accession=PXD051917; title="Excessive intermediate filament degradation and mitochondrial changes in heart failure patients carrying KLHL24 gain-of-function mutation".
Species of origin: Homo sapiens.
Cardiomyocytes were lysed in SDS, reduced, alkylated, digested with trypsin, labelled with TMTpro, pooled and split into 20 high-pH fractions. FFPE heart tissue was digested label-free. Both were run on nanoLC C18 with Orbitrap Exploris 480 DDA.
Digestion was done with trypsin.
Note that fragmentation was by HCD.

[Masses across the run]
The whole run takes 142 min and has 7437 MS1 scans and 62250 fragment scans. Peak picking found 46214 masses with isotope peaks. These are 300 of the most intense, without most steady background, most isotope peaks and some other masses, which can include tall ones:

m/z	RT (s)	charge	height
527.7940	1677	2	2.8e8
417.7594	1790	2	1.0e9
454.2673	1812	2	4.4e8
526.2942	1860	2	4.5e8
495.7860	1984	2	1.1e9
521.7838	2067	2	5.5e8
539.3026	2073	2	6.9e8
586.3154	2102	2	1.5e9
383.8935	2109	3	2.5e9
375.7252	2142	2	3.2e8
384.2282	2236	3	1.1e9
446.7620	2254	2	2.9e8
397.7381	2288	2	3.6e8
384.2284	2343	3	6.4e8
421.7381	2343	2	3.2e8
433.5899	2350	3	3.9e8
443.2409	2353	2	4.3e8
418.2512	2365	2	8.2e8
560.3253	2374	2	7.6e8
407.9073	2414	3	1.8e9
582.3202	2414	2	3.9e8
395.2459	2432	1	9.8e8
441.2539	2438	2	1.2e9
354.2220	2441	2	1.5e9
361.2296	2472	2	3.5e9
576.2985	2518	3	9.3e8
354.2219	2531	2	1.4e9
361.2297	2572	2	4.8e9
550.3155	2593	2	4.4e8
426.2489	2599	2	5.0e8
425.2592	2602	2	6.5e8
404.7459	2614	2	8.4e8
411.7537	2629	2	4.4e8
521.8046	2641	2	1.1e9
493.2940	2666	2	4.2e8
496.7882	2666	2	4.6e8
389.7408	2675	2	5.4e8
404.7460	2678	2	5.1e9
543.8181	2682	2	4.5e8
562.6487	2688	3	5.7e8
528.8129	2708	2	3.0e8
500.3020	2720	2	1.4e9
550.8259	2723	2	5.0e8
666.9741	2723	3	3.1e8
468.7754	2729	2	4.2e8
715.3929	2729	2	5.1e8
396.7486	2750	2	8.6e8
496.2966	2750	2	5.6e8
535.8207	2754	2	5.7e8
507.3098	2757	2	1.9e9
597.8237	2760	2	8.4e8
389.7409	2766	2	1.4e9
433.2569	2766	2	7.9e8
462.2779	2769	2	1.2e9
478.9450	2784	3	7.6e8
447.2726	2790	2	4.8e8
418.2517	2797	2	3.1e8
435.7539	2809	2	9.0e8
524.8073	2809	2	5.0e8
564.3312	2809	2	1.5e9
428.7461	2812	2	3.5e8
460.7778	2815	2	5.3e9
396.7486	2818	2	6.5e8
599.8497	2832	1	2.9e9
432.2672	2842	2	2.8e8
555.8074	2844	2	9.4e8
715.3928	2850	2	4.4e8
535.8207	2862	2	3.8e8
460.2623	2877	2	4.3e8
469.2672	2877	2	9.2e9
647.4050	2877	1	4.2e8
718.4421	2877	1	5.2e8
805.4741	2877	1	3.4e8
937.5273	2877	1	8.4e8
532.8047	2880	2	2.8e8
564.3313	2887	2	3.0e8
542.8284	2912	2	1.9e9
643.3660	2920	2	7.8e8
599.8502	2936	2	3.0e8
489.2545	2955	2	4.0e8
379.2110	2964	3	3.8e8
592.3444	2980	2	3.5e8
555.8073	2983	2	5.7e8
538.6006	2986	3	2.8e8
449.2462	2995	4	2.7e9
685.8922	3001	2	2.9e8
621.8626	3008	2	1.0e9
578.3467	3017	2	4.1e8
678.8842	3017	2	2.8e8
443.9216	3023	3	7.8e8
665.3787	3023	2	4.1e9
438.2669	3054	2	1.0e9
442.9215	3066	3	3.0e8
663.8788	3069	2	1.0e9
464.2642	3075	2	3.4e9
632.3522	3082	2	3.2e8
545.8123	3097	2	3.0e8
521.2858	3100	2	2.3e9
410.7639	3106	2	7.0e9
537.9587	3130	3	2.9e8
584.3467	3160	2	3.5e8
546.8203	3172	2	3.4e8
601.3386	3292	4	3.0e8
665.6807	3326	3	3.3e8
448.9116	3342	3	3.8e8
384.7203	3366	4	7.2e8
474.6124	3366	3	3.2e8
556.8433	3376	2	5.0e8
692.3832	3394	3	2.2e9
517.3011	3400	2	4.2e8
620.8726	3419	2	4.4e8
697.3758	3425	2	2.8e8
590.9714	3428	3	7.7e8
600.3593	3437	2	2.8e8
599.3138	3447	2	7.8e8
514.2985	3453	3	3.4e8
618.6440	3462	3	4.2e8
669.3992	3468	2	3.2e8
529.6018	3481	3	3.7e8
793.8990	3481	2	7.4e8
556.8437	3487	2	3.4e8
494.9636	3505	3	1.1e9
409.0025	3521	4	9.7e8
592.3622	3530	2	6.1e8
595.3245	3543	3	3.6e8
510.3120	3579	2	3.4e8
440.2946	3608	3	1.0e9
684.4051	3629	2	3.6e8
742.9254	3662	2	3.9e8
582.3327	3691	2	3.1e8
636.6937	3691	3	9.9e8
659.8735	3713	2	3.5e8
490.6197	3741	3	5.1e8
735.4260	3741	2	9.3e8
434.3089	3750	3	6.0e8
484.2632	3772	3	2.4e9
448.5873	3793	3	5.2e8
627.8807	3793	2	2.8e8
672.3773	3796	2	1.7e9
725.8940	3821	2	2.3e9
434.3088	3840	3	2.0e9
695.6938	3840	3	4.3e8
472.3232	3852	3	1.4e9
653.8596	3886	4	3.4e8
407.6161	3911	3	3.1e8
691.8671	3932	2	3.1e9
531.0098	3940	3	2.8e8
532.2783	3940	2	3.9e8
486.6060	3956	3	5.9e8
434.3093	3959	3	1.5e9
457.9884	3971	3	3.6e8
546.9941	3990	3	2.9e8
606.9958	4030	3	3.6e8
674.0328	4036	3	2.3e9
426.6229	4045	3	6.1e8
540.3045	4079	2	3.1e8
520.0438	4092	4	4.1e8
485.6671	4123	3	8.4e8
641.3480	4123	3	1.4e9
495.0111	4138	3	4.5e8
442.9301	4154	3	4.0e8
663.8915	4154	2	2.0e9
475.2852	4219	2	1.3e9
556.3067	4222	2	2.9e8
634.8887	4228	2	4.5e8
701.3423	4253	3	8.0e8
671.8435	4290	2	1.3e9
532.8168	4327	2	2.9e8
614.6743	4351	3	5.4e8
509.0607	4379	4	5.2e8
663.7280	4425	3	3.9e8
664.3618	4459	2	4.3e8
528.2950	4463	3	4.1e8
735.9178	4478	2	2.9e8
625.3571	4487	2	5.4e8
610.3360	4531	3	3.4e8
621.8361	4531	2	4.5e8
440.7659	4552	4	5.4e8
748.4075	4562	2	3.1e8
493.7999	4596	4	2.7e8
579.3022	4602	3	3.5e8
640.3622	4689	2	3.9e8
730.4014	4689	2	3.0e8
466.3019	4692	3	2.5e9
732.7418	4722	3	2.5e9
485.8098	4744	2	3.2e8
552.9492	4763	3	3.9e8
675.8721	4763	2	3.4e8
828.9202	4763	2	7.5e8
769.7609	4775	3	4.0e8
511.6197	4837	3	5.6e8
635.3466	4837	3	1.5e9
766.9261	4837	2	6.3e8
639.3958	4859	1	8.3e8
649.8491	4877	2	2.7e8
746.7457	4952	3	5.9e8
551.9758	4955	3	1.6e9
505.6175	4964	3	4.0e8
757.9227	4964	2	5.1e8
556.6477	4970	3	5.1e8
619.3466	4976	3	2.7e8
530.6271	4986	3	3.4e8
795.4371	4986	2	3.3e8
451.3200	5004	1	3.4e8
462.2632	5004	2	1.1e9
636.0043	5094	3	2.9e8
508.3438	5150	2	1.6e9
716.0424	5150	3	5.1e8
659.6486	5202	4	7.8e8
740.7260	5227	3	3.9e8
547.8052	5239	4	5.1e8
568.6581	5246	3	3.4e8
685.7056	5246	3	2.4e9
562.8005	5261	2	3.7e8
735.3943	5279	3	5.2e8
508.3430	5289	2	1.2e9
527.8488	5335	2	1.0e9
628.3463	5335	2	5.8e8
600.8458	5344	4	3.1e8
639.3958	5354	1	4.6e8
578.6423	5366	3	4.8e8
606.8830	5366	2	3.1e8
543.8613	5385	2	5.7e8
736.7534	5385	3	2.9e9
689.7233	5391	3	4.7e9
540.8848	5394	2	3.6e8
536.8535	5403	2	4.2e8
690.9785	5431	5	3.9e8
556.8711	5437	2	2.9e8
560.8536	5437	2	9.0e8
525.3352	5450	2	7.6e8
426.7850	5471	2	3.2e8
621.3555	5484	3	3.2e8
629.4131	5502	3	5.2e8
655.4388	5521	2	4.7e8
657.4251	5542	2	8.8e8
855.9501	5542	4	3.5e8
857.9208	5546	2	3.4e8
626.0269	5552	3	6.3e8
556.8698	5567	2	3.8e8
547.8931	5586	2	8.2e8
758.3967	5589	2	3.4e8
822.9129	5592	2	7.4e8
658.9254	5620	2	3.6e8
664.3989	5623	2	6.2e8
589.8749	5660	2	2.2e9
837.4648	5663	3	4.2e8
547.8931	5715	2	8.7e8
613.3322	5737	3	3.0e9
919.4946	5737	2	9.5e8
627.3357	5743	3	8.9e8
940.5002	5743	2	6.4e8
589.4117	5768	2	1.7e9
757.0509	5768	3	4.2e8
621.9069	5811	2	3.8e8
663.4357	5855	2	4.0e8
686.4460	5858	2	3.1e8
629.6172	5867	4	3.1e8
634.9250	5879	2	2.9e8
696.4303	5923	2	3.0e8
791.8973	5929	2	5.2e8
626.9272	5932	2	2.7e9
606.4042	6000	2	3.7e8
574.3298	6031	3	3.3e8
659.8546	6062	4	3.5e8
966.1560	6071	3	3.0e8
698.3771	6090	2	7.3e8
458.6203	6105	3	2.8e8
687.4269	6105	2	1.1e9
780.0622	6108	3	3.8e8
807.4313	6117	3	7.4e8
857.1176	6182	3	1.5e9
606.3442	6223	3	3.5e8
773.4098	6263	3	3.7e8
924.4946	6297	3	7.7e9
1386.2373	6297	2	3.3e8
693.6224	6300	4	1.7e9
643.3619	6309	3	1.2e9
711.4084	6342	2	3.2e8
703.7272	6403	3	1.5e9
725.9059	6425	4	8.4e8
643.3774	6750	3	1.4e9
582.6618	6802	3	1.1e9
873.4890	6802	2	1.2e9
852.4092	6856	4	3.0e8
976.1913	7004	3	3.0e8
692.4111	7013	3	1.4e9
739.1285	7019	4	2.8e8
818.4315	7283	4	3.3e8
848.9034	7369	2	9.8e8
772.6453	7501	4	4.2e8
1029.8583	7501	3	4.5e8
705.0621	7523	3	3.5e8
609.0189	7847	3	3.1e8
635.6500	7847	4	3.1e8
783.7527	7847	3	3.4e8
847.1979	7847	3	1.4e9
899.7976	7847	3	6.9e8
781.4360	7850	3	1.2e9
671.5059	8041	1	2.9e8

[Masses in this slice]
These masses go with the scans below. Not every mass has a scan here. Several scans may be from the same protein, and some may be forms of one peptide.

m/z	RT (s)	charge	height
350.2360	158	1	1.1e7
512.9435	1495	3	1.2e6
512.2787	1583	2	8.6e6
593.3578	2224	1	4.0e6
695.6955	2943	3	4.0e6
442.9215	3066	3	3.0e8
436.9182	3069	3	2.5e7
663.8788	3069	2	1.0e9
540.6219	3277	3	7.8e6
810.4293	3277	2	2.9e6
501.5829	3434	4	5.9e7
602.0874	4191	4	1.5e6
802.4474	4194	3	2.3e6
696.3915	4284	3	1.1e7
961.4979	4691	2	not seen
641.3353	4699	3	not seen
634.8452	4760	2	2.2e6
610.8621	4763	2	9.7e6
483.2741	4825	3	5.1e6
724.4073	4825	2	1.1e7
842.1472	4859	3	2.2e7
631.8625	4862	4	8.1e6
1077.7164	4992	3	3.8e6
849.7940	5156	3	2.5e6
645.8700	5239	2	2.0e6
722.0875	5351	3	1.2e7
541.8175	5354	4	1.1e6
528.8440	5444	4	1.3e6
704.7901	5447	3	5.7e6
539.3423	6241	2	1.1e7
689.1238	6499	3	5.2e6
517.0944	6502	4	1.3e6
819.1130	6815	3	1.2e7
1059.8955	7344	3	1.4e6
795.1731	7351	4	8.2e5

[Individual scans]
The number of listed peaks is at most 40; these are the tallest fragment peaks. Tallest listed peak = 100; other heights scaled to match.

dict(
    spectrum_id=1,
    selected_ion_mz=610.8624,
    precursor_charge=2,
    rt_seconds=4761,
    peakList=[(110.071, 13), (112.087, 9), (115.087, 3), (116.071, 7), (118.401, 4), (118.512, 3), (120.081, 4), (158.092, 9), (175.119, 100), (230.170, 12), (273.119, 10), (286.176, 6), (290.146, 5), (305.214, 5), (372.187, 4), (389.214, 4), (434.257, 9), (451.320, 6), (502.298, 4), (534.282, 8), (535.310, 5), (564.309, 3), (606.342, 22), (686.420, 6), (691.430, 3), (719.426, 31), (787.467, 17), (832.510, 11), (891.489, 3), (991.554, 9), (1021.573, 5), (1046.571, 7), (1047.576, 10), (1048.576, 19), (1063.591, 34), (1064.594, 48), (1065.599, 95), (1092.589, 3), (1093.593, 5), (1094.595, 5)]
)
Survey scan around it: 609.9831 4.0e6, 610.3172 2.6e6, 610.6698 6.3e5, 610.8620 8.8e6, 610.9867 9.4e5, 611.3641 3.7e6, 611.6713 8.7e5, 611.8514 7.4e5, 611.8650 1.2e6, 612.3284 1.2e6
Candidate peptides: {"[TMTpro]-ETALLVDR": "almost certain"}
Peak assignments:
112.087,imm R-17
158.092,y1-17
175.119,y1
273.119,y2-17
286.176,TAL internal
290.146,y2
305.214,intact tag
372.187,y3-17
389.214,y3
434.257,b1
502.298,y4
535.310,b2
606.342,b3
686.420,y6
691.430,a4
719.426,b4
787.467,y7
832.510,b5

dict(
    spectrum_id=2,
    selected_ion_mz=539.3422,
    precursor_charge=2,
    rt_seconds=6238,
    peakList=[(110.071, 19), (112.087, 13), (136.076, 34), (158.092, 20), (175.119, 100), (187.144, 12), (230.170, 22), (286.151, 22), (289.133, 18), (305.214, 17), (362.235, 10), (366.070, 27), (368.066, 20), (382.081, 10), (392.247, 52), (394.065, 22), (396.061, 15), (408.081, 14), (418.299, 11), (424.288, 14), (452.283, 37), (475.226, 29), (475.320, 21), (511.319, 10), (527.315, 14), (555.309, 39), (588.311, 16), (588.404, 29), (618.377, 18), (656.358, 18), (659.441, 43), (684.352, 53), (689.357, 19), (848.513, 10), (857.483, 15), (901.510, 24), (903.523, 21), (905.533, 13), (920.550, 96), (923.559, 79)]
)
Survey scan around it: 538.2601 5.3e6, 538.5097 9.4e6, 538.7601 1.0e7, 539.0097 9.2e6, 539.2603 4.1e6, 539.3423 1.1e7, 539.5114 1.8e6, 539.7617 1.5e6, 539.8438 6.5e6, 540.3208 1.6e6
Candidate peptides: {"[TMTpro]-GILAIMR": "almost certain"}
Peak assignments:
112.087,imm R-17
158.092,y1-17
175.119,y1
289.133,y2-17
305.214,intact tag
362.235,b1
475.320,b2
588.404,b3
659.441,b4

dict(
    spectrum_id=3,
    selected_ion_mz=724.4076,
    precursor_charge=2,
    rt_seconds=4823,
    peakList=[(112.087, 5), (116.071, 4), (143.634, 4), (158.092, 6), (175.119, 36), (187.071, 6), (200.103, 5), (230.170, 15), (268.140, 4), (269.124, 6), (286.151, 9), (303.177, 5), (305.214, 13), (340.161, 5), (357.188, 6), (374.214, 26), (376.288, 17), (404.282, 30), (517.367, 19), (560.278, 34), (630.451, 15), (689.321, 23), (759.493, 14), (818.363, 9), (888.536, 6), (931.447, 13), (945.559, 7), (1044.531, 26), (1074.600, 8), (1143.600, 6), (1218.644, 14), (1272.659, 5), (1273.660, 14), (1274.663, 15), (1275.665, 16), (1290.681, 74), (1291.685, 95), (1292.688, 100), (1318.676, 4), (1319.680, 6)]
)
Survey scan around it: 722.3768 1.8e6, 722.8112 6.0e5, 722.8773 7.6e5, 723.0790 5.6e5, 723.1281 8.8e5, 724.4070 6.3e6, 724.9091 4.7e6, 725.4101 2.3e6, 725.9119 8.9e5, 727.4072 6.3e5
Candidate peptides: {"[TMTpro]-VLLEEGEAQR": "almost certain"}
Peak assignments:
112.087,imm R-17
158.092,y1-17
175.119,y1
187.071,EG internal
200.103,AQ internal
286.151,y2-17
303.177,y2
305.214,intact tag
357.188,y3-17
374.214,y3
376.288,a1
404.282,b1
517.367,b2
560.278,y5
630.451,b3
689.321,y6
759.493,b4
818.363,y7
888.536,b5
931.447,y8
945.559,b6
1044.531,y9
1074.600,b7

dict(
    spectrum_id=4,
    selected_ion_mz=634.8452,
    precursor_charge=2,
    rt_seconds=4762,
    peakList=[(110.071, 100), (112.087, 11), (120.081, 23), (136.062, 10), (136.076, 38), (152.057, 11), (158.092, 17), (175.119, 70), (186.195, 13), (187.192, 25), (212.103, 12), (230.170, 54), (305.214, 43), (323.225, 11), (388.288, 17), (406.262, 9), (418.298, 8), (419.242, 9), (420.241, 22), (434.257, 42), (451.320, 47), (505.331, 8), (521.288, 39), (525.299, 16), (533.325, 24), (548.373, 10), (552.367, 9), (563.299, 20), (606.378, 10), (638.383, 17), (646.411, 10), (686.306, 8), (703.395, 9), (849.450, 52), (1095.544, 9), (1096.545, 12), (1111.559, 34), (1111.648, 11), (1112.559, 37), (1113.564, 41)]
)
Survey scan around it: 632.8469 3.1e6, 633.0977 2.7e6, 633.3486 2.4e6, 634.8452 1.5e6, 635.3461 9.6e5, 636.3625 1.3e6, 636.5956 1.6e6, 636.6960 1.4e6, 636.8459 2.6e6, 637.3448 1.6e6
Candidate peptides: {"[TMTpro]-DISTEMIR": "highly likely"}
Peak assignments:
112.087,imm R-17
158.092,y1-17
175.119,y1
305.214,intact tag
419.242,y3
420.241,b1
505.331,a2
533.325,b2
703.395,b4-18
849.450,y7

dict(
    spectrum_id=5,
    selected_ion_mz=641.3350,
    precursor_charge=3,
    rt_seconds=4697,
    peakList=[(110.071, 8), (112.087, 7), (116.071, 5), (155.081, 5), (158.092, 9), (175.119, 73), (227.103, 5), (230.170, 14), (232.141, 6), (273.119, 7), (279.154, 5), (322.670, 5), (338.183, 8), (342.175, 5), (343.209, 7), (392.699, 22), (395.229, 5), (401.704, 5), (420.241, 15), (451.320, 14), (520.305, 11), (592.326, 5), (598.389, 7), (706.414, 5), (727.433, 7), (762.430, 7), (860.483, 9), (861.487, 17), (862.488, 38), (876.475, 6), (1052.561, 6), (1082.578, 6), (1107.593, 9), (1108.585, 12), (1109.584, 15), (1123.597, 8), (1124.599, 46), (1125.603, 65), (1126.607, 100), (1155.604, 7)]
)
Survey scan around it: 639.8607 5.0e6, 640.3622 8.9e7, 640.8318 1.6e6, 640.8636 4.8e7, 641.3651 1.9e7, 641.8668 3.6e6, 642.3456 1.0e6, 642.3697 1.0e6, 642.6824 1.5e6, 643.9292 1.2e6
Candidate peptides: {"[TMTpro]-SQIENINLTN[Deamidated]GSNGR": "less likely", "[TMTpro]-SQIENINLTNGSN[Deamidated]GR": "less likely", "[TMTpro]-SQIENIN[Deamidated]LTNGSNGR": "less likely"}
Peak assignments (first sequence):
112.087,imm R-17
158.092,y1-17
175.119,y1
232.141,y2
520.305,b2
762.430,b4
876.475,b5

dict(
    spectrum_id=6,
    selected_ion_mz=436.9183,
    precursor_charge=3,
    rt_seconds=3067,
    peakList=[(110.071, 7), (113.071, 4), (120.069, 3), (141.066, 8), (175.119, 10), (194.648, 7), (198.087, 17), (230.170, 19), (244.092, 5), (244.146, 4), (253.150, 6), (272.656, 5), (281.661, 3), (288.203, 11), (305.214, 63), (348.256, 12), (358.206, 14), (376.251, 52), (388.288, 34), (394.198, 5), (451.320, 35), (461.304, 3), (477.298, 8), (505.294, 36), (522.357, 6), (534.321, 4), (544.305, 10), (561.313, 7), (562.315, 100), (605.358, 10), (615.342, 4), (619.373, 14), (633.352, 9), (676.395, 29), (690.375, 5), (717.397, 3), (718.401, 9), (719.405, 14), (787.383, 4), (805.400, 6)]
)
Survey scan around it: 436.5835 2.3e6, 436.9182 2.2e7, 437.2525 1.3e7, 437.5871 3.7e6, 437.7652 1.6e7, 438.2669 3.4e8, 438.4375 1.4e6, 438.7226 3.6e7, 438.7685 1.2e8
Candidate peptides: {"[TMTpro]-AEGAGD[Dehydrated]AK[TMTpro]": "highly likely"}
Peak assignments:
305.214,intact tag
348.256,a1
376.251,b1
451.320,y1
477.298,a2
505.294,b2
522.357,y2
534.321,a3
544.305,b3-18
562.315,b3
605.358,a4
615.342,b4-18
619.373,y3
633.352,b4
676.395,y4
690.375,b5
787.383,b6

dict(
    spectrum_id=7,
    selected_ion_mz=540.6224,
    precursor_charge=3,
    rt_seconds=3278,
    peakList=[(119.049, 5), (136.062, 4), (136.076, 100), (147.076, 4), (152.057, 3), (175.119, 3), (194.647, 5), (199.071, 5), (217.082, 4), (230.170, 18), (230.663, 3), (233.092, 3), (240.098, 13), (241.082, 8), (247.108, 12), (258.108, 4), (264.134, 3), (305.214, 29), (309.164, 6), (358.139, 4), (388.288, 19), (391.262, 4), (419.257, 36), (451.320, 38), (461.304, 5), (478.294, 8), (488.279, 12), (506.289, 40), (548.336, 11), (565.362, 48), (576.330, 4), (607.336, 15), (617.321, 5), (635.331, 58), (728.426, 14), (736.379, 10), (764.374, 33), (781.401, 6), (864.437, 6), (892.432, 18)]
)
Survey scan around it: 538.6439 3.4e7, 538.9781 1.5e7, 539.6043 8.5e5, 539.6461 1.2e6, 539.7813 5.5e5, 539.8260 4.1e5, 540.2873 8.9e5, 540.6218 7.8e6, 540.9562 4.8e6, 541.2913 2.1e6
Candidate peptides: {"[TMTpro]-NSEEQYNK[TMTpro]": "almost certain"}
Peak assignments:
136.076,imm Y
199.071,SE-18 internal
217.082,SE internal
240.098,EQ-18 internal
258.108,EQ internal
305.214,intact tag
391.262,a1
419.257,b1
451.320,y1
478.294,a2
488.279,b2-18
506.289,b2
548.336,y2-17
565.362,y2
607.336,a3
617.321,b3-18
635.331,b3
728.426,y3
736.379,a4
764.374,b4
864.437,a5
892.432,b5

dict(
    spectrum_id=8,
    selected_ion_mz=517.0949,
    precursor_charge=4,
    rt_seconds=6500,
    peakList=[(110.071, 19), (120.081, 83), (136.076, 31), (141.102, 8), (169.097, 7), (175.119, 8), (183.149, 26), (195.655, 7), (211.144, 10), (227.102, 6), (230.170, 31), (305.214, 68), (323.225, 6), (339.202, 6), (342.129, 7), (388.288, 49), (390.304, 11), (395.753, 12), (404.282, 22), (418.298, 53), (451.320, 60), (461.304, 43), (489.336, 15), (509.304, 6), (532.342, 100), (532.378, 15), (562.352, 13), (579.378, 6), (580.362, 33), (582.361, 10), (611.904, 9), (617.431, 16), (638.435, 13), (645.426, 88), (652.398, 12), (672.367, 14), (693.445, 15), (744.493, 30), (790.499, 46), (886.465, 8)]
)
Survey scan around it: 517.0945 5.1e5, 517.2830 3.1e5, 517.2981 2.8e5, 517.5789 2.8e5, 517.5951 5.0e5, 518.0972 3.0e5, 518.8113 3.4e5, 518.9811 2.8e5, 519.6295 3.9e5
Candidate peptides: {"[TMTpro]-LNLVVK[TMTpro]PLEK[TMTpro]": "almost certain"}
Peak assignments:
183.149,PL-28 internal
211.144,PL internal
305.214,intact tag
390.304,a1
395.753,y4^2
418.298,b1
451.320,y1
532.342,b2
532.378,VK[TMTpro] internal
562.352,y2-18
580.362,y2
611.904,y5^2
617.431,a3
638.435,b6^2
645.426,b3
693.445,y3
744.493,b4
790.499,y4

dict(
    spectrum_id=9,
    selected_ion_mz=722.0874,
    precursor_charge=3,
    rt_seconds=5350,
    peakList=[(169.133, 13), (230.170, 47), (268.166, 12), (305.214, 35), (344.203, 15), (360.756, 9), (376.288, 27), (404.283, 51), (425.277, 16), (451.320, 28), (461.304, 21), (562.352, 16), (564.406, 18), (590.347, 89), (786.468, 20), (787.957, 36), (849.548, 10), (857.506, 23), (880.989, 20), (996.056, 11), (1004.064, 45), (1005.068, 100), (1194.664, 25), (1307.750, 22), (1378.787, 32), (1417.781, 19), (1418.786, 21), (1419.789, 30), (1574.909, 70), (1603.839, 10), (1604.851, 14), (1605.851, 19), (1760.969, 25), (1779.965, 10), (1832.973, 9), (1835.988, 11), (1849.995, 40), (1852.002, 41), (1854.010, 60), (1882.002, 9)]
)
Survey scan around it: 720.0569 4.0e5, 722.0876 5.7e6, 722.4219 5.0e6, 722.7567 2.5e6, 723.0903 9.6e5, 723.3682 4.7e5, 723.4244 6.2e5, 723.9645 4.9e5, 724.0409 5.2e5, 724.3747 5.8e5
Candidate peptides: {"[TMTpro]-VGEPVALSEEERLK[TMTpro]": "almost certain"}
Peak assignments:
268.166,PVA internal
305.214,intact tag
360.756,y3^2
376.288,a1
404.283,b1
425.277,y4^2
451.320,y1
461.304,b2
562.352,a3
564.406,y2
590.347,b3
786.468,b5
787.957,y11^2
849.548,y4
857.506,b6
880.989,y13^2
1194.664,y7
1307.750,y8
1378.787,y9
1574.909,y11
1760.969,y13

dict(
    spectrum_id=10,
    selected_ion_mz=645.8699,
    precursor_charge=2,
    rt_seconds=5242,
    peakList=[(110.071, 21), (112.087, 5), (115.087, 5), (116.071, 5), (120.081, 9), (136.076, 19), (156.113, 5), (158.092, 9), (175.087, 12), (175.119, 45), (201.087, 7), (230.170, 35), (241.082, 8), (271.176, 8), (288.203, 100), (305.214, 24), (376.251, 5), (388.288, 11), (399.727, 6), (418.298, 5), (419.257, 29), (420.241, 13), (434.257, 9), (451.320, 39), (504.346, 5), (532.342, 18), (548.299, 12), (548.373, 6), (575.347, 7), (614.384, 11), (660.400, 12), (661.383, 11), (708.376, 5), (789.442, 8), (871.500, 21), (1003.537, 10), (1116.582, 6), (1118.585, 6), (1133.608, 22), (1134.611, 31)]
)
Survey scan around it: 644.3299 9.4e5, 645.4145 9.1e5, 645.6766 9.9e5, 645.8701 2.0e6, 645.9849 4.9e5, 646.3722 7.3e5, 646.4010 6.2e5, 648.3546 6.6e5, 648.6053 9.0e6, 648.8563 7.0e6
Candidate peptides: {"[TMTpro]-DQLLNDIR": "almost certain"}
Peak assignments:
112.087,imm R-17
158.092,y1-17
175.119,y1
271.176,y2-17
288.203,y2
305.214,intact tag
420.241,b1
548.299,b2
661.383,b3
871.500,y7
1003.537,b6

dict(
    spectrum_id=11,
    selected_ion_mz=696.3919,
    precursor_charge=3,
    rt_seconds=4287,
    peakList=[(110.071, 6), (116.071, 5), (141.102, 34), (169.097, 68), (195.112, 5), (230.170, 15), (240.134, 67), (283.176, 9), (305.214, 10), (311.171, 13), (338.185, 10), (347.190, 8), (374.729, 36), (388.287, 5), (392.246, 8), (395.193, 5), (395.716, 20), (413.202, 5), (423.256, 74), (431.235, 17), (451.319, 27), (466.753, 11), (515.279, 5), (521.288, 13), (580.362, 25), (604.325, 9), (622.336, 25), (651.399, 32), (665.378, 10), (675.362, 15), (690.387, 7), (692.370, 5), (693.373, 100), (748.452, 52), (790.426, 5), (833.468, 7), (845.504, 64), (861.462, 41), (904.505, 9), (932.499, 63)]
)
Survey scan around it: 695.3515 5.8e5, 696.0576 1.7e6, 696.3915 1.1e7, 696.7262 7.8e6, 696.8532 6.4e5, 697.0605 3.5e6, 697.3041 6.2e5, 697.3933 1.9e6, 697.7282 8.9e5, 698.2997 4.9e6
Candidate peptides: {"[TMTpro]-SETAPAAPAAAPPAEK[TMTpro]": "almost certain"}
Peak assignments:
141.102,AP-28 internal
169.097,AP internal
195.112,PP internal
240.134,APA internal
305.214,intact tag
311.171,APAA internal
374.729,y4^2
392.246,b1
395.193,PPAE internal
423.256,y5^2
451.319,y1
521.288,b2
580.362,y2
604.325,b3-18
622.336,b3
651.399,y3
665.378,a4
675.362,b4-18
690.387,precursor-18^3
693.373,b4
748.452,y4
790.426,b5
833.468,a6
845.504,y5
861.462,b6
904.505,a7
932.499,b7

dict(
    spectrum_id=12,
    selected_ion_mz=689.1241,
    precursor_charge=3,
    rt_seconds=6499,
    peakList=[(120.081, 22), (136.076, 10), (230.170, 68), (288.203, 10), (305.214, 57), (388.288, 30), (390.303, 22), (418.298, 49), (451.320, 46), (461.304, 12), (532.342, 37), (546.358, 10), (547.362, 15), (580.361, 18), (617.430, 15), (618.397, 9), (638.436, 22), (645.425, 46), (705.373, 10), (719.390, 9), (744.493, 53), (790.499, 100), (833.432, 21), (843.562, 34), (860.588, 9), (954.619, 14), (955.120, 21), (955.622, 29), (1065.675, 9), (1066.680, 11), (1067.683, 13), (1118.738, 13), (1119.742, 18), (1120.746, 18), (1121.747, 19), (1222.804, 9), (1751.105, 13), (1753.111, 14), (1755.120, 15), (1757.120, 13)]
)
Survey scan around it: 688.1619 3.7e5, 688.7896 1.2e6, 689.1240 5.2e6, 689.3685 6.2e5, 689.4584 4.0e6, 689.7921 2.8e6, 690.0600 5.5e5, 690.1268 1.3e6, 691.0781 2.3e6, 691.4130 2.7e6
Same neutral mass as scan 8, at another charge and at about the same time. Shared peaks include that scan's b1, b2, b3, b4, b6^2, y1, y2 and y4.
Candidate peptides: {"[TMTpro]-LNLVVK[TMTpro]PLEK[TMTpro]": "almost certain"}
Peak assignments:
305.214,intact tag
390.303,a1
418.298,b1
451.320,y1
532.342,b2
580.361,y2
617.430,a3
638.436,b6^2
645.425,b3
744.493,b4
790.499,y4
843.562,b5
1222.804,y5

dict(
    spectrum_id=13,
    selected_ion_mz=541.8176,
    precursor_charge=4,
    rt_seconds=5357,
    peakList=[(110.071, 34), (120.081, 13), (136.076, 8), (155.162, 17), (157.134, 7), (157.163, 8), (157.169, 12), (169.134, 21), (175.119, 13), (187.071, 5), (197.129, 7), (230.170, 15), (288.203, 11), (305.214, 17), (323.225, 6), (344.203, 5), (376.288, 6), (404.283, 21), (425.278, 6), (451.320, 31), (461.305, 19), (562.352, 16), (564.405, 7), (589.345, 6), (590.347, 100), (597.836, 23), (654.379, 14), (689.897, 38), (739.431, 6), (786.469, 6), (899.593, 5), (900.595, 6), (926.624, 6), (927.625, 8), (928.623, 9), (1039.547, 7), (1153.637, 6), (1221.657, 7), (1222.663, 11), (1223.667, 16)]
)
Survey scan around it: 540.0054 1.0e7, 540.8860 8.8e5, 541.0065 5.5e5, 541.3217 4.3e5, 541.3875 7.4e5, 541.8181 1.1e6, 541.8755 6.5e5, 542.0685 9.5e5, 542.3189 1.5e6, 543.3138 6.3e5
The same neutral mass as scan 9, at another charge and at about the same time. Recurring here: scan 9's b1, b2, b3, b5, y1, y2 and y4^2.
Candidate peptides: {"[TMTpro]-VGEPVALSEEERLK[TMTpro]": "almost certain"}
Peak assignments:
169.134,PV-28 internal
187.071,GE internal
197.129,PV internal
305.214,intact tag
376.288,a1
404.283,b1
425.278,y4^2
451.320,y1
461.305,b2
562.352,a3
564.405,y2
590.347,b3
597.836,y7^2
654.379,y8^2
689.897,y9^2
739.431,y10^2
786.469,b5

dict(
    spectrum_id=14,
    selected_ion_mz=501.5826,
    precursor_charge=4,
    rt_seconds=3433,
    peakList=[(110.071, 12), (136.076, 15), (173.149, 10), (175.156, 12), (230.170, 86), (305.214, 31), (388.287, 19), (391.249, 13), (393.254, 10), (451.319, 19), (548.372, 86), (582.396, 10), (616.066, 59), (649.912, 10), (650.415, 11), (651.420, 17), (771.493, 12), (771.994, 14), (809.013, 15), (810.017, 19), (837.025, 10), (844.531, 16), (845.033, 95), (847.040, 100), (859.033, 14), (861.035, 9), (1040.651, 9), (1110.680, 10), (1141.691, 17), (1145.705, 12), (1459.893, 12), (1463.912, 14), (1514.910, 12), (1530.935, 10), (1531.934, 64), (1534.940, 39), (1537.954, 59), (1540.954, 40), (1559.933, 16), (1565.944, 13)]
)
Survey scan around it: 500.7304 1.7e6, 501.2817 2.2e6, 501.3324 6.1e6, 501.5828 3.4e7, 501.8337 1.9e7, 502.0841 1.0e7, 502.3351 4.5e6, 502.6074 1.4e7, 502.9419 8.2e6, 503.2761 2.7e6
Candidate peptides: {"[TMTpro]-K[TMTpro]AGGTK[TMTpro]PK[TMTpro]": "highly likely"}
Peak assignments:
305.214,intact tag
451.319,y1
548.372,y2

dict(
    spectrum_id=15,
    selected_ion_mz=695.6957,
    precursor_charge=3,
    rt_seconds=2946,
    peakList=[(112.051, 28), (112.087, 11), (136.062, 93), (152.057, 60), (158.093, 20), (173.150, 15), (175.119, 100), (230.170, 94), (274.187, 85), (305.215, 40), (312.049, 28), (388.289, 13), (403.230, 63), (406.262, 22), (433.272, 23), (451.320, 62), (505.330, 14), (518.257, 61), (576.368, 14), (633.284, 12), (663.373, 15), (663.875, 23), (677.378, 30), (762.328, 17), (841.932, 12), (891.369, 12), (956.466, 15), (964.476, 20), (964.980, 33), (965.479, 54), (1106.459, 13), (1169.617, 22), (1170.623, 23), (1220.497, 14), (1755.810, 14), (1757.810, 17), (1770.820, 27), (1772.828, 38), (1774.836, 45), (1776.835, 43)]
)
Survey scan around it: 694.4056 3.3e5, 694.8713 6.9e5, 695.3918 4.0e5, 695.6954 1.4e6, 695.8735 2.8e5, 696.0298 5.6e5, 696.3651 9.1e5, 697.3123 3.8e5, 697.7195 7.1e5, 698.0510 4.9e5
Candidate peptides: {"[TMTpro]-QK[TMTpro]NTNEEDDEVR": "almost certain"}
Peak assignments:
112.087,imm R-17
158.093,y1-17
175.119,y1
274.187,y2
305.215,intact tag
403.230,y3
433.272,b1
518.257,y4
633.284,y5
762.328,y6
841.932,b9^2
891.369,y7
1106.459,y9
1220.497,y10

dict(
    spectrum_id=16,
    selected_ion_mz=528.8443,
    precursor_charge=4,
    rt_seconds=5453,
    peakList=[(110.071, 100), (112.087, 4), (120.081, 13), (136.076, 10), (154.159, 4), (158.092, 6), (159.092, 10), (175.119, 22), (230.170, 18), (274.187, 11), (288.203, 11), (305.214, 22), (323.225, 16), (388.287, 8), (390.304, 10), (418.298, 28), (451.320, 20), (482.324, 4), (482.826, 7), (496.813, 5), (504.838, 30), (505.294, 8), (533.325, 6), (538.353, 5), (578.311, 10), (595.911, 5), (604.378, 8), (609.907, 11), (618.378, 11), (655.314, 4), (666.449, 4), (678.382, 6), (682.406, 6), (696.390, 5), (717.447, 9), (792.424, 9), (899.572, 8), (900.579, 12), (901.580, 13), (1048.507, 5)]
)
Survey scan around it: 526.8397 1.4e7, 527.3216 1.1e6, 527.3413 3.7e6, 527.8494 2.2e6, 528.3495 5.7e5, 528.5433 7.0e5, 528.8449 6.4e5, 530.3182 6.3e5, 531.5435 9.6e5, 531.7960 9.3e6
Candidate peptides: {"[TMTpro]-IASK[TMTpro]PIIVGSSK[TMTpro]": "almost certain"}
Peak assignments:
305.214,intact tag
390.304,a1
418.298,b1
451.320,y1
504.838,b4^2
538.353,y2
609.907,b6^2
666.449,b7^2
682.406,y4

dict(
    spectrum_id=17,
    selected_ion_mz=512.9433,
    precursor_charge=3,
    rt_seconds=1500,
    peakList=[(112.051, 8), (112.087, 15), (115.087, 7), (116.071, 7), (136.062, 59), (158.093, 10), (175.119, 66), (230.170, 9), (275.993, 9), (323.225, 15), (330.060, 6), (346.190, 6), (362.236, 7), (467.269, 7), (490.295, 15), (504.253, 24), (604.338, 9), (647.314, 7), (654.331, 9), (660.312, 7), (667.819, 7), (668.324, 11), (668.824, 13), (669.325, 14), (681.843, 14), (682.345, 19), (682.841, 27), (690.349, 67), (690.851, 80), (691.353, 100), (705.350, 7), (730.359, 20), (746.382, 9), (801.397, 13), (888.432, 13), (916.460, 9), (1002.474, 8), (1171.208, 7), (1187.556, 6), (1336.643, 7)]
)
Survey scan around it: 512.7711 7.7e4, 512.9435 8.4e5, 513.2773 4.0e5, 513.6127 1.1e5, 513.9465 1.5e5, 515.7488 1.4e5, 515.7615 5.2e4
Candidate peptides: none found

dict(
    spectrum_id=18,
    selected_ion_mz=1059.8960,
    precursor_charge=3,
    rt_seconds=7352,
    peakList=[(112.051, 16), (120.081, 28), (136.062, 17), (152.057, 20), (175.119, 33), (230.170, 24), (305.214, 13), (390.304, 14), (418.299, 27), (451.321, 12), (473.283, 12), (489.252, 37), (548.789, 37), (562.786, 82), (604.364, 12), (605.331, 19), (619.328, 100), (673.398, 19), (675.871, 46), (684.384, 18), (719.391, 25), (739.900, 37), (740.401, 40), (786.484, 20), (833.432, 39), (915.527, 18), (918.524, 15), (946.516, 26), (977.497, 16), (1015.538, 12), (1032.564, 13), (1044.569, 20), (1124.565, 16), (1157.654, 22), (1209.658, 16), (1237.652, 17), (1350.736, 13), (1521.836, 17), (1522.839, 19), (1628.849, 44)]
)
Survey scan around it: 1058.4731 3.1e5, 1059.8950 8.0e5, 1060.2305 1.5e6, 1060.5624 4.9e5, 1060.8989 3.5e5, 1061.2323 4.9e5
Candidate peptides: {"[TMTpro]-RGDESQFLLQAPGSTELEELTVQVAR": "almost certain"}
Peak assignments:
120.081,imm F
175.119,y1
305.214,intact tag
473.283,y4
489.252,b6^2
562.786,b7^2
619.328,b8^2
673.398,y6
675.871,b9^2
739.900,b10^2
740.401,b10^2 isotope
786.484,y7
915.527,y8
977.497,b6
1044.569,y9
1124.565,b7
1157.654,y10
1209.658,a8
1237.652,b8
1350.736,b9
1628.849,y15

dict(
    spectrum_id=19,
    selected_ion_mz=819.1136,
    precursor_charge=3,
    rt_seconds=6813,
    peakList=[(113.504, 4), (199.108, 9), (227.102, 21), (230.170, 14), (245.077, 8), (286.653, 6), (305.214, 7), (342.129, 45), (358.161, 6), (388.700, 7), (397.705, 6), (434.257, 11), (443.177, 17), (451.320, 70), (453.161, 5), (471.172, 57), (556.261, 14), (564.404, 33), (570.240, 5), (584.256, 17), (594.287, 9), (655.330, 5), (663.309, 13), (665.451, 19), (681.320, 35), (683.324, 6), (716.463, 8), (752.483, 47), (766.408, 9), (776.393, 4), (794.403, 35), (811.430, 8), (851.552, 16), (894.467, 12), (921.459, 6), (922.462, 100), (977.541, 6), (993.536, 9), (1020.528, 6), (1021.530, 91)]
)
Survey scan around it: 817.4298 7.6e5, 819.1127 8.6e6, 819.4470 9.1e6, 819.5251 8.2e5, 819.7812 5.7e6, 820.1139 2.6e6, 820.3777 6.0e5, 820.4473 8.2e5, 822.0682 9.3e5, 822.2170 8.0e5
Candidate peptides: {"[TMTpro]-EC[Carbamidomethyl]SLQVPEDELVSTLK[TMTpro]": "almost certain"}
Peak assignments:
199.108,PE-28 internal
227.102,PE internal
245.077,ED internal
305.214,intact tag
342.129,PED internal
358.161,DEL internal
434.257,b1
451.320,y1
471.172,PEDE internal
564.404,y2
584.256,PEDEL internal
594.287,b2
663.309,b3-18
665.451,y3
681.320,b3
683.324,PEDELV internal
752.483,y4
766.408,a4
776.393,b4-18
794.403,b4
851.552,y5
894.467,a5
922.462,b5
993.536,a6
1021.530,b6

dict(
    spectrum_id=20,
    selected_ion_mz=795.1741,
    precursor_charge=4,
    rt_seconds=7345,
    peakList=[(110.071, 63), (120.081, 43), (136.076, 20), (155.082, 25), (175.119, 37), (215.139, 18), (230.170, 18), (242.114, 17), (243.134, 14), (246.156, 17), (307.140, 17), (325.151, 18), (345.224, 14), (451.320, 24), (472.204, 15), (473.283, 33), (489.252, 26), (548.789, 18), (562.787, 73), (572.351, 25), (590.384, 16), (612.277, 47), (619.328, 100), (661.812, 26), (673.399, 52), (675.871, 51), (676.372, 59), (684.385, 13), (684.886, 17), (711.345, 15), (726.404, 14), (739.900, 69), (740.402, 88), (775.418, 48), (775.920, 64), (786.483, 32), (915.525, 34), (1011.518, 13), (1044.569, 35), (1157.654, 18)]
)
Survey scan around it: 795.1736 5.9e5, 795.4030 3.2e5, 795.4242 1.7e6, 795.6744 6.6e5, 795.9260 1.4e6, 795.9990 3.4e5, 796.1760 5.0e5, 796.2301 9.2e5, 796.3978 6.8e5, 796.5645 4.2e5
The same neutral mass as scan 18, at another charge and at about the same time. Shared peaks include scan 18's b10^2, y1, y4, y6, y7, y8, y9 and y10.
Candidate peptides: {"[TMTpro]-RGDESQFLLQAPGSTELEELTVQVAR": "almost certain"}
Peak assignments:
120.081,imm F
155.082,PG internal
175.119,y1
215.139,LT internal
242.114,PGS internal
243.134,EL internal
246.156,y2
345.224,y3
472.204,PGSTE internal
473.283,y4
489.252,b6^2
562.787,b7^2
572.351,y5
619.328,b8^2
673.399,y6
675.871,b9^2
676.372,b9^2 isotope
739.900,b10^2
740.402,b10^2 isotope
775.418,b11^2
775.920,b11^2 isotope
786.483,y7
915.525,y8
1044.569,y9
1157.654,y10

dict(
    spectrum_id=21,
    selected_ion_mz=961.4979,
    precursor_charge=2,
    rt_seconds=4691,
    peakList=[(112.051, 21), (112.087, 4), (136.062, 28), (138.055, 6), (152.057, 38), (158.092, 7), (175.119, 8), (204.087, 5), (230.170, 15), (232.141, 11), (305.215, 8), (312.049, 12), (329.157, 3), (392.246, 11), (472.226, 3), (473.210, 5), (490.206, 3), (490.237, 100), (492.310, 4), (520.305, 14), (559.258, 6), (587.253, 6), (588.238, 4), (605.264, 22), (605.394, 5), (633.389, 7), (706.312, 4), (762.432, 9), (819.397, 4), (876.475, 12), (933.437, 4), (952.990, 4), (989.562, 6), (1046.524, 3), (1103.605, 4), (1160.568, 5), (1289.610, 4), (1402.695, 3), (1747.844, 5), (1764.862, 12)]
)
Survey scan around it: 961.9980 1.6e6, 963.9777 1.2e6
Candidate peptides: {"[TMTpro]-SQIENINLTN[Deamidated]GSNGR": "almost certain"}
Peak assignments:
112.087,imm R-17
158.092,y1-17
175.119,y1
232.141,y2
305.215,intact tag
329.157,y3-17
392.246,b1
472.226,y5-18
473.210,y5-17
490.237,y5
492.310,a2
520.305,b2
587.253,y6-18
588.238,y6-17
605.264,y6
605.394,a3
633.389,b3
706.312,y7
762.432,b4
819.397,y8
876.475,b5
933.437,y9
952.990,precursor-17^2
989.562,b6
1046.524,y10
1103.605,b7
1160.568,y11
1289.610,y12
1402.695,y13

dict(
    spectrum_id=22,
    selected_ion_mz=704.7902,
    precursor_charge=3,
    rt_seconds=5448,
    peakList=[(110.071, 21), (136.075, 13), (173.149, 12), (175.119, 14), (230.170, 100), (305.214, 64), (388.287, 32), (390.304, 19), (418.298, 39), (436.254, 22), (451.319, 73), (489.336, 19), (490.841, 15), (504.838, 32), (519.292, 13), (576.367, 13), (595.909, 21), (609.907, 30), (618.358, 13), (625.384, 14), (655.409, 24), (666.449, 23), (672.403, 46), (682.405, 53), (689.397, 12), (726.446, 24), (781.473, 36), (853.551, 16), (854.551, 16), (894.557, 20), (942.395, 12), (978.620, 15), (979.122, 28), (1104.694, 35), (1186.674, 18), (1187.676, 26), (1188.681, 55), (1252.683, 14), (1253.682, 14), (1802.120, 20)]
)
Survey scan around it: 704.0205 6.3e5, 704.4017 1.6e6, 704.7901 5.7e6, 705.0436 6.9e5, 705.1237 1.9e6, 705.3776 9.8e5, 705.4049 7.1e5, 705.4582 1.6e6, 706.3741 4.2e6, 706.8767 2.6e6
Same neutral mass as scan 16, at another charge and at about the same time. The peaks in common include that scan's b1, b4^2, b6^2, b7^2, y1 and y4.
Candidate peptides: {"[TMTpro]-IASK[TMTpro]PIIVGSSK[TMTpro]": "almost certain"}
Peak assignments:
305.214,intact tag
390.304,a1
418.298,b1
451.319,y1
489.336,b2
504.838,b4^2
576.367,b3
609.907,b6^2
625.384,y3
666.449,b7^2
682.405,y4
781.473,y5
894.557,y6
1104.694,y8

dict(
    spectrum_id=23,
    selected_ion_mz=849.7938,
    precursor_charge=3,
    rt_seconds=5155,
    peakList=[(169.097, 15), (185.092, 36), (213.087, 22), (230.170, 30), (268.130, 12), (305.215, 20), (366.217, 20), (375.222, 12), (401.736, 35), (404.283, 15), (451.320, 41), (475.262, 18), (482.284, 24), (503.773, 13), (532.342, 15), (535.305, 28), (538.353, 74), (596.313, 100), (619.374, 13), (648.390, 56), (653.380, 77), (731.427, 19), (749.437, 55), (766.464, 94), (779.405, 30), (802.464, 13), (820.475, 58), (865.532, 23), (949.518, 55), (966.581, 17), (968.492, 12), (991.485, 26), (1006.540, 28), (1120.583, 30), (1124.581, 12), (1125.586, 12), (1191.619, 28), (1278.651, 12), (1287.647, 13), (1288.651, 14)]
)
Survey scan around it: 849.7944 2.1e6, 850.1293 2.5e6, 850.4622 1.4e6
Candidate peptides: {"[TMTpro]-TEITAEGNASTTTTVIDSK[TMTpro]": "almost certain"}
Peak assignments:
305.215,intact tag
375.222,y4-17^2
451.320,y1
535.305,b2
538.353,y2
648.390,b3
653.380,y3
731.427,b4-18
749.437,b4
766.464,y4
802.464,b5-18
820.475,b5
865.532,y5
949.518,b6
966.581,y6
1006.540,b7
1120.583,b8
1191.619,b9
1278.651,b10
Probable second peptide in the scan: [TMTpro]-VQSC[Carbamidomethyl]PDPAVYGVVQSGDHIGR, 3+, precursor 849.10. Ions: y4 482.284, b2 532.342, b3 619.374, b4 779.405, y9 968.492, b6 991.485, y11 1124.581, y12 1287.647

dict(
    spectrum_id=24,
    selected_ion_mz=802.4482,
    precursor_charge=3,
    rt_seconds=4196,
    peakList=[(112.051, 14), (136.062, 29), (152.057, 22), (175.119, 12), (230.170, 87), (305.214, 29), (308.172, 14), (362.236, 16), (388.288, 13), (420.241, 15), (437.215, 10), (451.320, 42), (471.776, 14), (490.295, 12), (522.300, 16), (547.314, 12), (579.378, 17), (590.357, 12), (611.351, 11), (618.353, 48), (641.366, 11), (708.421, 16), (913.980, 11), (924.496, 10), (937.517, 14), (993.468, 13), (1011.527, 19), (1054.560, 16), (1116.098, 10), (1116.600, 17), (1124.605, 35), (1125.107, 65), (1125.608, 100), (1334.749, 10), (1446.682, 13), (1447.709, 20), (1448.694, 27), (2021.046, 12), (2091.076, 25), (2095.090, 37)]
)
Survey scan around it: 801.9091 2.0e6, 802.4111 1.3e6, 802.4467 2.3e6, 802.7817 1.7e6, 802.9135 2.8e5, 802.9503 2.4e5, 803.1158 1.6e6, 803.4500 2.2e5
Candidate peptides: {"[TMTpro]-GQGAPAREPIISSEEQK[TMTpro]": "almost certain"}
Peak assignments:
305.214,intact tag
362.236,b1
451.320,y1
471.776,b7^2
490.295,b2
547.314,b3
579.378,y2
590.357,a4
618.353,b4
641.366,b10^2
708.421,y3
913.980,b15^2
924.496,y5
1011.527,y6
1054.560,b8-17
1124.605,y7
1334.749,y9

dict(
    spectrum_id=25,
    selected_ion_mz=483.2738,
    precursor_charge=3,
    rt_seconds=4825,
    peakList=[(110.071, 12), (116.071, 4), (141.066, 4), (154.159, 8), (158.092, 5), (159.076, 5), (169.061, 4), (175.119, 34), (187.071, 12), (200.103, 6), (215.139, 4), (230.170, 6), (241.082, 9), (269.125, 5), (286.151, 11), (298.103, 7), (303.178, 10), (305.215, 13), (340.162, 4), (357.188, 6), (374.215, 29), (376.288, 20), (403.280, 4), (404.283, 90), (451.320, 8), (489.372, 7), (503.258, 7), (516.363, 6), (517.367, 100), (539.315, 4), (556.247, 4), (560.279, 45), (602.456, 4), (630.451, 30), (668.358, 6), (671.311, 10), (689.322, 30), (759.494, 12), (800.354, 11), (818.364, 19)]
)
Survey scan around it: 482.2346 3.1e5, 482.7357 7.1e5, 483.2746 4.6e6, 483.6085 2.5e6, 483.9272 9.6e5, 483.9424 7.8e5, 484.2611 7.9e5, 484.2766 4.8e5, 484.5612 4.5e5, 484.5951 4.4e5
The same neutral mass as scan 3, in a different charge state and at about the same time. Shared peaks include scan 3's b3, b4, y1, y2, y3, y5, y6 and y7.
Candidate peptides: {"[TMTpro]-VLLEEGEAQR": "almost certain"}
Peak assignments:
158.092,y1-17
159.076,EG-28 internal
169.061,EG-18 internal
175.119,y1
187.071,EG internal
200.103,AQ internal
286.151,y2-17
303.178,y2
305.215,intact tag
357.188,y3-17
374.215,y3
376.288,a1
404.283,b1
489.372,a2
503.258,y4
517.367,b2
560.279,y5
602.456,a3
630.451,b3
671.311,y6-18
689.322,y6
759.494,b4
800.354,y7-18
818.364,y7

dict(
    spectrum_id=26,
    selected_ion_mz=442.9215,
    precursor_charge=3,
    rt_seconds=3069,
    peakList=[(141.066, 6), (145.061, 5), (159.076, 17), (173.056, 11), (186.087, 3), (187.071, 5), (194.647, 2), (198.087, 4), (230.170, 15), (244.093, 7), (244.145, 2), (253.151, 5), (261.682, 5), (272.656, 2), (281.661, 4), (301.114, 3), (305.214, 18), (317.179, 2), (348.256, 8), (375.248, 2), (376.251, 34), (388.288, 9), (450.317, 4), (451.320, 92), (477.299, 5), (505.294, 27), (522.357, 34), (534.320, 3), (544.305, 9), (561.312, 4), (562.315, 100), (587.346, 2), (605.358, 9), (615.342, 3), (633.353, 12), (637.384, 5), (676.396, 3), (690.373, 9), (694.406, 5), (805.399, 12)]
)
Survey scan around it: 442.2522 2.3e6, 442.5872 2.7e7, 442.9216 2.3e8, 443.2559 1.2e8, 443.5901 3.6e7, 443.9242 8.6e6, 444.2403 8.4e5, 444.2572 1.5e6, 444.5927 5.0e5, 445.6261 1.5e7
Compared with scan 6, this peptide measures about 18.01 Da heavier. Shared peaks include that scan's b1, b2, b3, b4, b5, y1 and y2. Shifted by that mass: scan 6's b6 to 805.399, y3 to 637.384, y4 to 694.406.
Candidate peptides: {"[TMTpro]-AEGAGDAK[TMTpro]": "almost certain"}
Peak assignments:
145.061,GD-28 internal
159.076,EG-28 internal
173.056,GD internal
186.087,GAG internal
187.071,EG internal
244.093,AGD internal
261.682,y2^2
301.114,GAGD internal
305.214,intact tag
348.256,a1
376.251,b1
451.320,y1
477.299,a2
505.294,b2
522.357,y2
534.320,a3
544.305,b3-18
562.315,b3
605.358,a4
615.342,b4-18
633.353,b4
637.384,y3
676.396,y4-18
690.373,b5
694.406,y4
805.399,b6

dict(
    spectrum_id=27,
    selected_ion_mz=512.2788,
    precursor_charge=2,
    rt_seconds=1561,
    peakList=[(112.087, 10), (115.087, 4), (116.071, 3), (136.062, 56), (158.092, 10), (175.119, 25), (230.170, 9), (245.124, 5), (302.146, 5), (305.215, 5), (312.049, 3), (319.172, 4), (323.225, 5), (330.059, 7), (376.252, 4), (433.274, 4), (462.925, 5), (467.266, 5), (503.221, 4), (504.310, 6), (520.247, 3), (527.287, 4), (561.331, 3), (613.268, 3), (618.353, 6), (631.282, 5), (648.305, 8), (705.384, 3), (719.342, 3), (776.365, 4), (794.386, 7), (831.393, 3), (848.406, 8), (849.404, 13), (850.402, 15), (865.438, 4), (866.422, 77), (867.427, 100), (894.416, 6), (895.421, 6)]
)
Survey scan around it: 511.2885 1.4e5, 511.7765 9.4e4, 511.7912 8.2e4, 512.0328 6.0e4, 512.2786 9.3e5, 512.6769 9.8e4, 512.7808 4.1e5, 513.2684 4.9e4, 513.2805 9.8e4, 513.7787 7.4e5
Candidate peptides: {"[TMTpro]-AGQGSGSR": "almost certain"}
Peak assignments:
112.087,imm R-17
158.092,y1-17
175.119,y1
245.124,y2-17
302.146,y3-17
305.215,intact tag
319.172,y3
376.252,b1
433.274,b2
561.331,b3
618.353,b4
631.282,y7-17
648.305,y7
705.384,b5

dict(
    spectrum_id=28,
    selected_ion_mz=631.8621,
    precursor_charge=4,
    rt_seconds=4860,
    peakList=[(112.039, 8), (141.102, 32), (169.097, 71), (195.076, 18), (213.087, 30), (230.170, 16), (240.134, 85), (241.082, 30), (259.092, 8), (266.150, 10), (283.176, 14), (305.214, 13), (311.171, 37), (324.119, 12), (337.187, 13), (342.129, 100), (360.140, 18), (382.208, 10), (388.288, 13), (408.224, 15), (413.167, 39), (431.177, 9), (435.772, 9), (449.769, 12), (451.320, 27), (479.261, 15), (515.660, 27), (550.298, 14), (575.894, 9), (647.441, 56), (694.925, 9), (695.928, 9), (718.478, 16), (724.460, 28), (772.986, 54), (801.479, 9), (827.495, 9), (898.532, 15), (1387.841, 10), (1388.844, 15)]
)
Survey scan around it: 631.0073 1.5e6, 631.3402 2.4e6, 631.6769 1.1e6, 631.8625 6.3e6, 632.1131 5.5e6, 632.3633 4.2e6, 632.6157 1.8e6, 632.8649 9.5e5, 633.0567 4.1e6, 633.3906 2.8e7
Candidate peptides: {"[Acetyl]-SETAPAAPAAAPPAEK[TMTpro]APVK[TMTpro]": "highly likely"}
Peak assignments:
141.102,AP-28 internal
169.097,AP internal
240.134,APA internal
241.082,b2-18
259.092,b2
266.150,APP internal
305.214,intact tag
311.171,APAA internal
337.187,PAAP internal
342.129,b3-18
360.140,b3
408.224,PAAPA internal
413.167,b4-18
431.177,b4
451.320,y1
479.261,PAAPAA internal
515.660,y9^3
575.894,y5^2
647.441,y3
718.478,y4
724.460,y8^2
772.986,y9^2
801.479,PAEK[TMTpro]A internal
827.495,PPAEK[TMTpro] internal
898.532,PPAEK[TMTpro]A internal

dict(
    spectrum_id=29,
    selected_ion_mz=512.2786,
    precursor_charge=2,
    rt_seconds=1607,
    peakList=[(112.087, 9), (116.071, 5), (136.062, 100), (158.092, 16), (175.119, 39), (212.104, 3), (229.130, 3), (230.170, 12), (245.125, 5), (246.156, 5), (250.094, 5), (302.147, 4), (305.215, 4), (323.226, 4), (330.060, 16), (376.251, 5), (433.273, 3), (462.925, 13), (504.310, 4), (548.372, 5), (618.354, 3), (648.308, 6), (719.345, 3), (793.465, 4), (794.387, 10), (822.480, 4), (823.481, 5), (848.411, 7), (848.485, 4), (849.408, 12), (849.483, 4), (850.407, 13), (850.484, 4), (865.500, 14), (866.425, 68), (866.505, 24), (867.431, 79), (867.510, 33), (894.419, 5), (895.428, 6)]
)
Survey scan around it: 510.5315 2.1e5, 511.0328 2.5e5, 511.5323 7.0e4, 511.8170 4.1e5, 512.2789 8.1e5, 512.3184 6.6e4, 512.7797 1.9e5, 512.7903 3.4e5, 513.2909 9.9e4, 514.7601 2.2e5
Same precursor as scan 27. Shared peaks include that scan's b1, b2, b4, y1 and y7.
Candidate peptides: {"[TMTpro]-AGQGSGSR": "highly likely"}
Peak assignments:
112.087,imm R-17
158.092,y1-17
175.119,y1
245.125,y2-17
302.147,y3-17
305.215,intact tag
376.251,b1
433.273,b2
618.354,b4
648.308,y7

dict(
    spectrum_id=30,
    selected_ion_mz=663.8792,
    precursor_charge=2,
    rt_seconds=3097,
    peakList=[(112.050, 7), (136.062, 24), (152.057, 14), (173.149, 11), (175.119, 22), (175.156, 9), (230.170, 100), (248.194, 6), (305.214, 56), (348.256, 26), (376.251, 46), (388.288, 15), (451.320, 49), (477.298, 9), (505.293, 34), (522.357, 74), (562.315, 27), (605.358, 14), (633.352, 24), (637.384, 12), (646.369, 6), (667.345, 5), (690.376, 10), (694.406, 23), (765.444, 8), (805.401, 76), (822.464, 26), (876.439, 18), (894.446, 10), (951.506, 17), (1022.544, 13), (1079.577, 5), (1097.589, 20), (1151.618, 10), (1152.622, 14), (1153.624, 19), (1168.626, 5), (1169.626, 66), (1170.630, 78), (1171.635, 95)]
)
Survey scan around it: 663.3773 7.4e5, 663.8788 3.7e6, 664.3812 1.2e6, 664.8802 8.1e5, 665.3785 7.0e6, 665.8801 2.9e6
Same neutral mass as scan 26, at another charge and at about the same time. Recurring here: scan 26's b3, b4, b5, b6, y1, y2, y3 and y4.
Candidate peptides: {"[TMTpro]-AEGAGDAK[TMTpro]": "almost certain"}
Peak assignments:
305.214,intact tag
348.256,a1
376.251,b1
451.320,y1
477.298,a2
505.293,b2
522.357,y2
562.315,b3
605.358,a4
633.352,b4
637.384,y3
690.376,b5
694.406,y4
765.444,y5
805.401,b6
822.464,y6
876.439,b7
951.506,y7

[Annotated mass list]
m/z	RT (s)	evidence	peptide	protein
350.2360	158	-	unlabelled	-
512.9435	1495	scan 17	unlabelled	-
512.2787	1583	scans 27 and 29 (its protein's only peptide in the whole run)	[TMTpro]-AGQGSGSR	MTMR11 (rests on one peptide)
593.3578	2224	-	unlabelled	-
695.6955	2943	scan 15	[TMTpro]-QK[TMTpro]NTNEEDDEVR	MRE11
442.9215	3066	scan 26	[TMTpro]-AEGAGDAK[TMTpro]	HMGN2
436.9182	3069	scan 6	[TMTpro]-AEGAGD[Dehydrated]AK[TMTpro]	HMGN2
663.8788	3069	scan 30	[TMTpro]-AEGAGDAK[TMTpro]	HMGN2
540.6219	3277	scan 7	[TMTpro]-NSEEQYNK[TMTpro]	MTREX
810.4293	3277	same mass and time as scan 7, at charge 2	[TMTpro]-NSEEQYNK[TMTpro]	MTREX
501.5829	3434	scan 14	[TMTpro]-K[TMTpro]AGGTK[TMTpro]PK[TMTpro]	H1-2
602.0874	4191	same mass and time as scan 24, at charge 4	[TMTpro]-GQGAPAREPIISSEEQK[TMTpro]	CFAP298
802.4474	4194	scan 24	[TMTpro]-GQGAPAREPIISSEEQK[TMTpro]	CFAP298
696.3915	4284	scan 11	[TMTpro]-SETAPAAPAAAPPAEK[TMTpro]	H1-2
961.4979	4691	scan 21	[TMTpro]-SQIENINLTN[Deamidated]GSNGR	LMOD2
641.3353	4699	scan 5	[TMTpro]-SQIENINLTN[Deamidated]GSNGR (only a guess)	LMOD2, if the peptide is right
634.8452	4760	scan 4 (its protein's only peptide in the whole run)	[TMTpro]-DISTEMIR	DLGAP5 (rests on one peptide)
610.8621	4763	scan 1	[TMTpro]-ETALLVDR	CSTF3
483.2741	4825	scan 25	[TMTpro]-VLLEEGEAQR	UBL4A
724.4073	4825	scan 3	[TMTpro]-VLLEEGEAQR	UBL4A
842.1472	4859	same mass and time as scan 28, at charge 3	[Acetyl]-SETAPAAPAAAPPAEK[TMTpro]APVK[TMTpro]	H1-2
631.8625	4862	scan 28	[Acetyl]-SETAPAAPAAAPPAEK[TMTpro]APVK[TMTpro]	H1-2
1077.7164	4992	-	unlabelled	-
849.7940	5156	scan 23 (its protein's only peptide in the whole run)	[TMTpro]-TEITAEGNASTTTTVIDSK[TMTpro]	TRDN (rests on one peptide)
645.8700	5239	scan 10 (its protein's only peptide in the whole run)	[TMTpro]-DQLLNDIR	LMOD3 (rests on one peptide)
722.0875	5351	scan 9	[TMTpro]-VGEPVALSEEERLK[TMTpro]	SF3B2
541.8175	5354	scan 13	[TMTpro]-VGEPVALSEEERLK[TMTpro]	SF3B2
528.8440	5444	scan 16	[TMTpro]-IASK[TMTpro]PIIVGSSK[TMTpro]	MTMR6
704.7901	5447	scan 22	[TMTpro]-IASK[TMTpro]PIIVGSSK[TMTpro]	MTMR6
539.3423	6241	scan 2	[TMTpro]-GILAIMR	LMOD2
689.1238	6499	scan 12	[TMTpro]-LNLVVK[TMTpro]PLEK[TMTpro]	UBL4A
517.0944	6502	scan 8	[TMTpro]-LNLVVK[TMTpro]PLEK[TMTpro]	UBL4A
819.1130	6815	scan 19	[TMTpro]-EC[Carbamidomethyl]SLQVPEDELVSTLK[TMTpro]	UBL4A
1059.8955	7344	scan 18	[TMTpro]-RGDESQFLLQAPGSTELEELTVQVAR	CFAP298
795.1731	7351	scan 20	[TMTpro]-RGDESQFLLQAPGSTELEELTVQVAR	CFAP298

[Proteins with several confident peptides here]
- Scans 2 and 21: 2 peptides of Leiomodin-2 (LMOD2, Q6P5Q4). These scans cover residues 168-182 and 284-290 of its 547 residues. Scan 5 may belong here too.
- Scans 3, 8, 12, 19 and 25: 3 peptides of Ubiquitin-like protein 4A (UBL4A, P11441). These scans cover residues 12-27 and 67-86 of its 157 residues.
- Scans 11, 14 and 28: 3 peptides of Histone H1.2 (H1-2, P16403). These scans cover residues 2-21 and 122-129 of its 213 residues.
- Scans 18, 20 and 24: 2 peptides of Cilia- and flagella-associated protein 298 (CFAP298, P57076). These scans cover residues 8-33 and 224-240 of its 290 residues.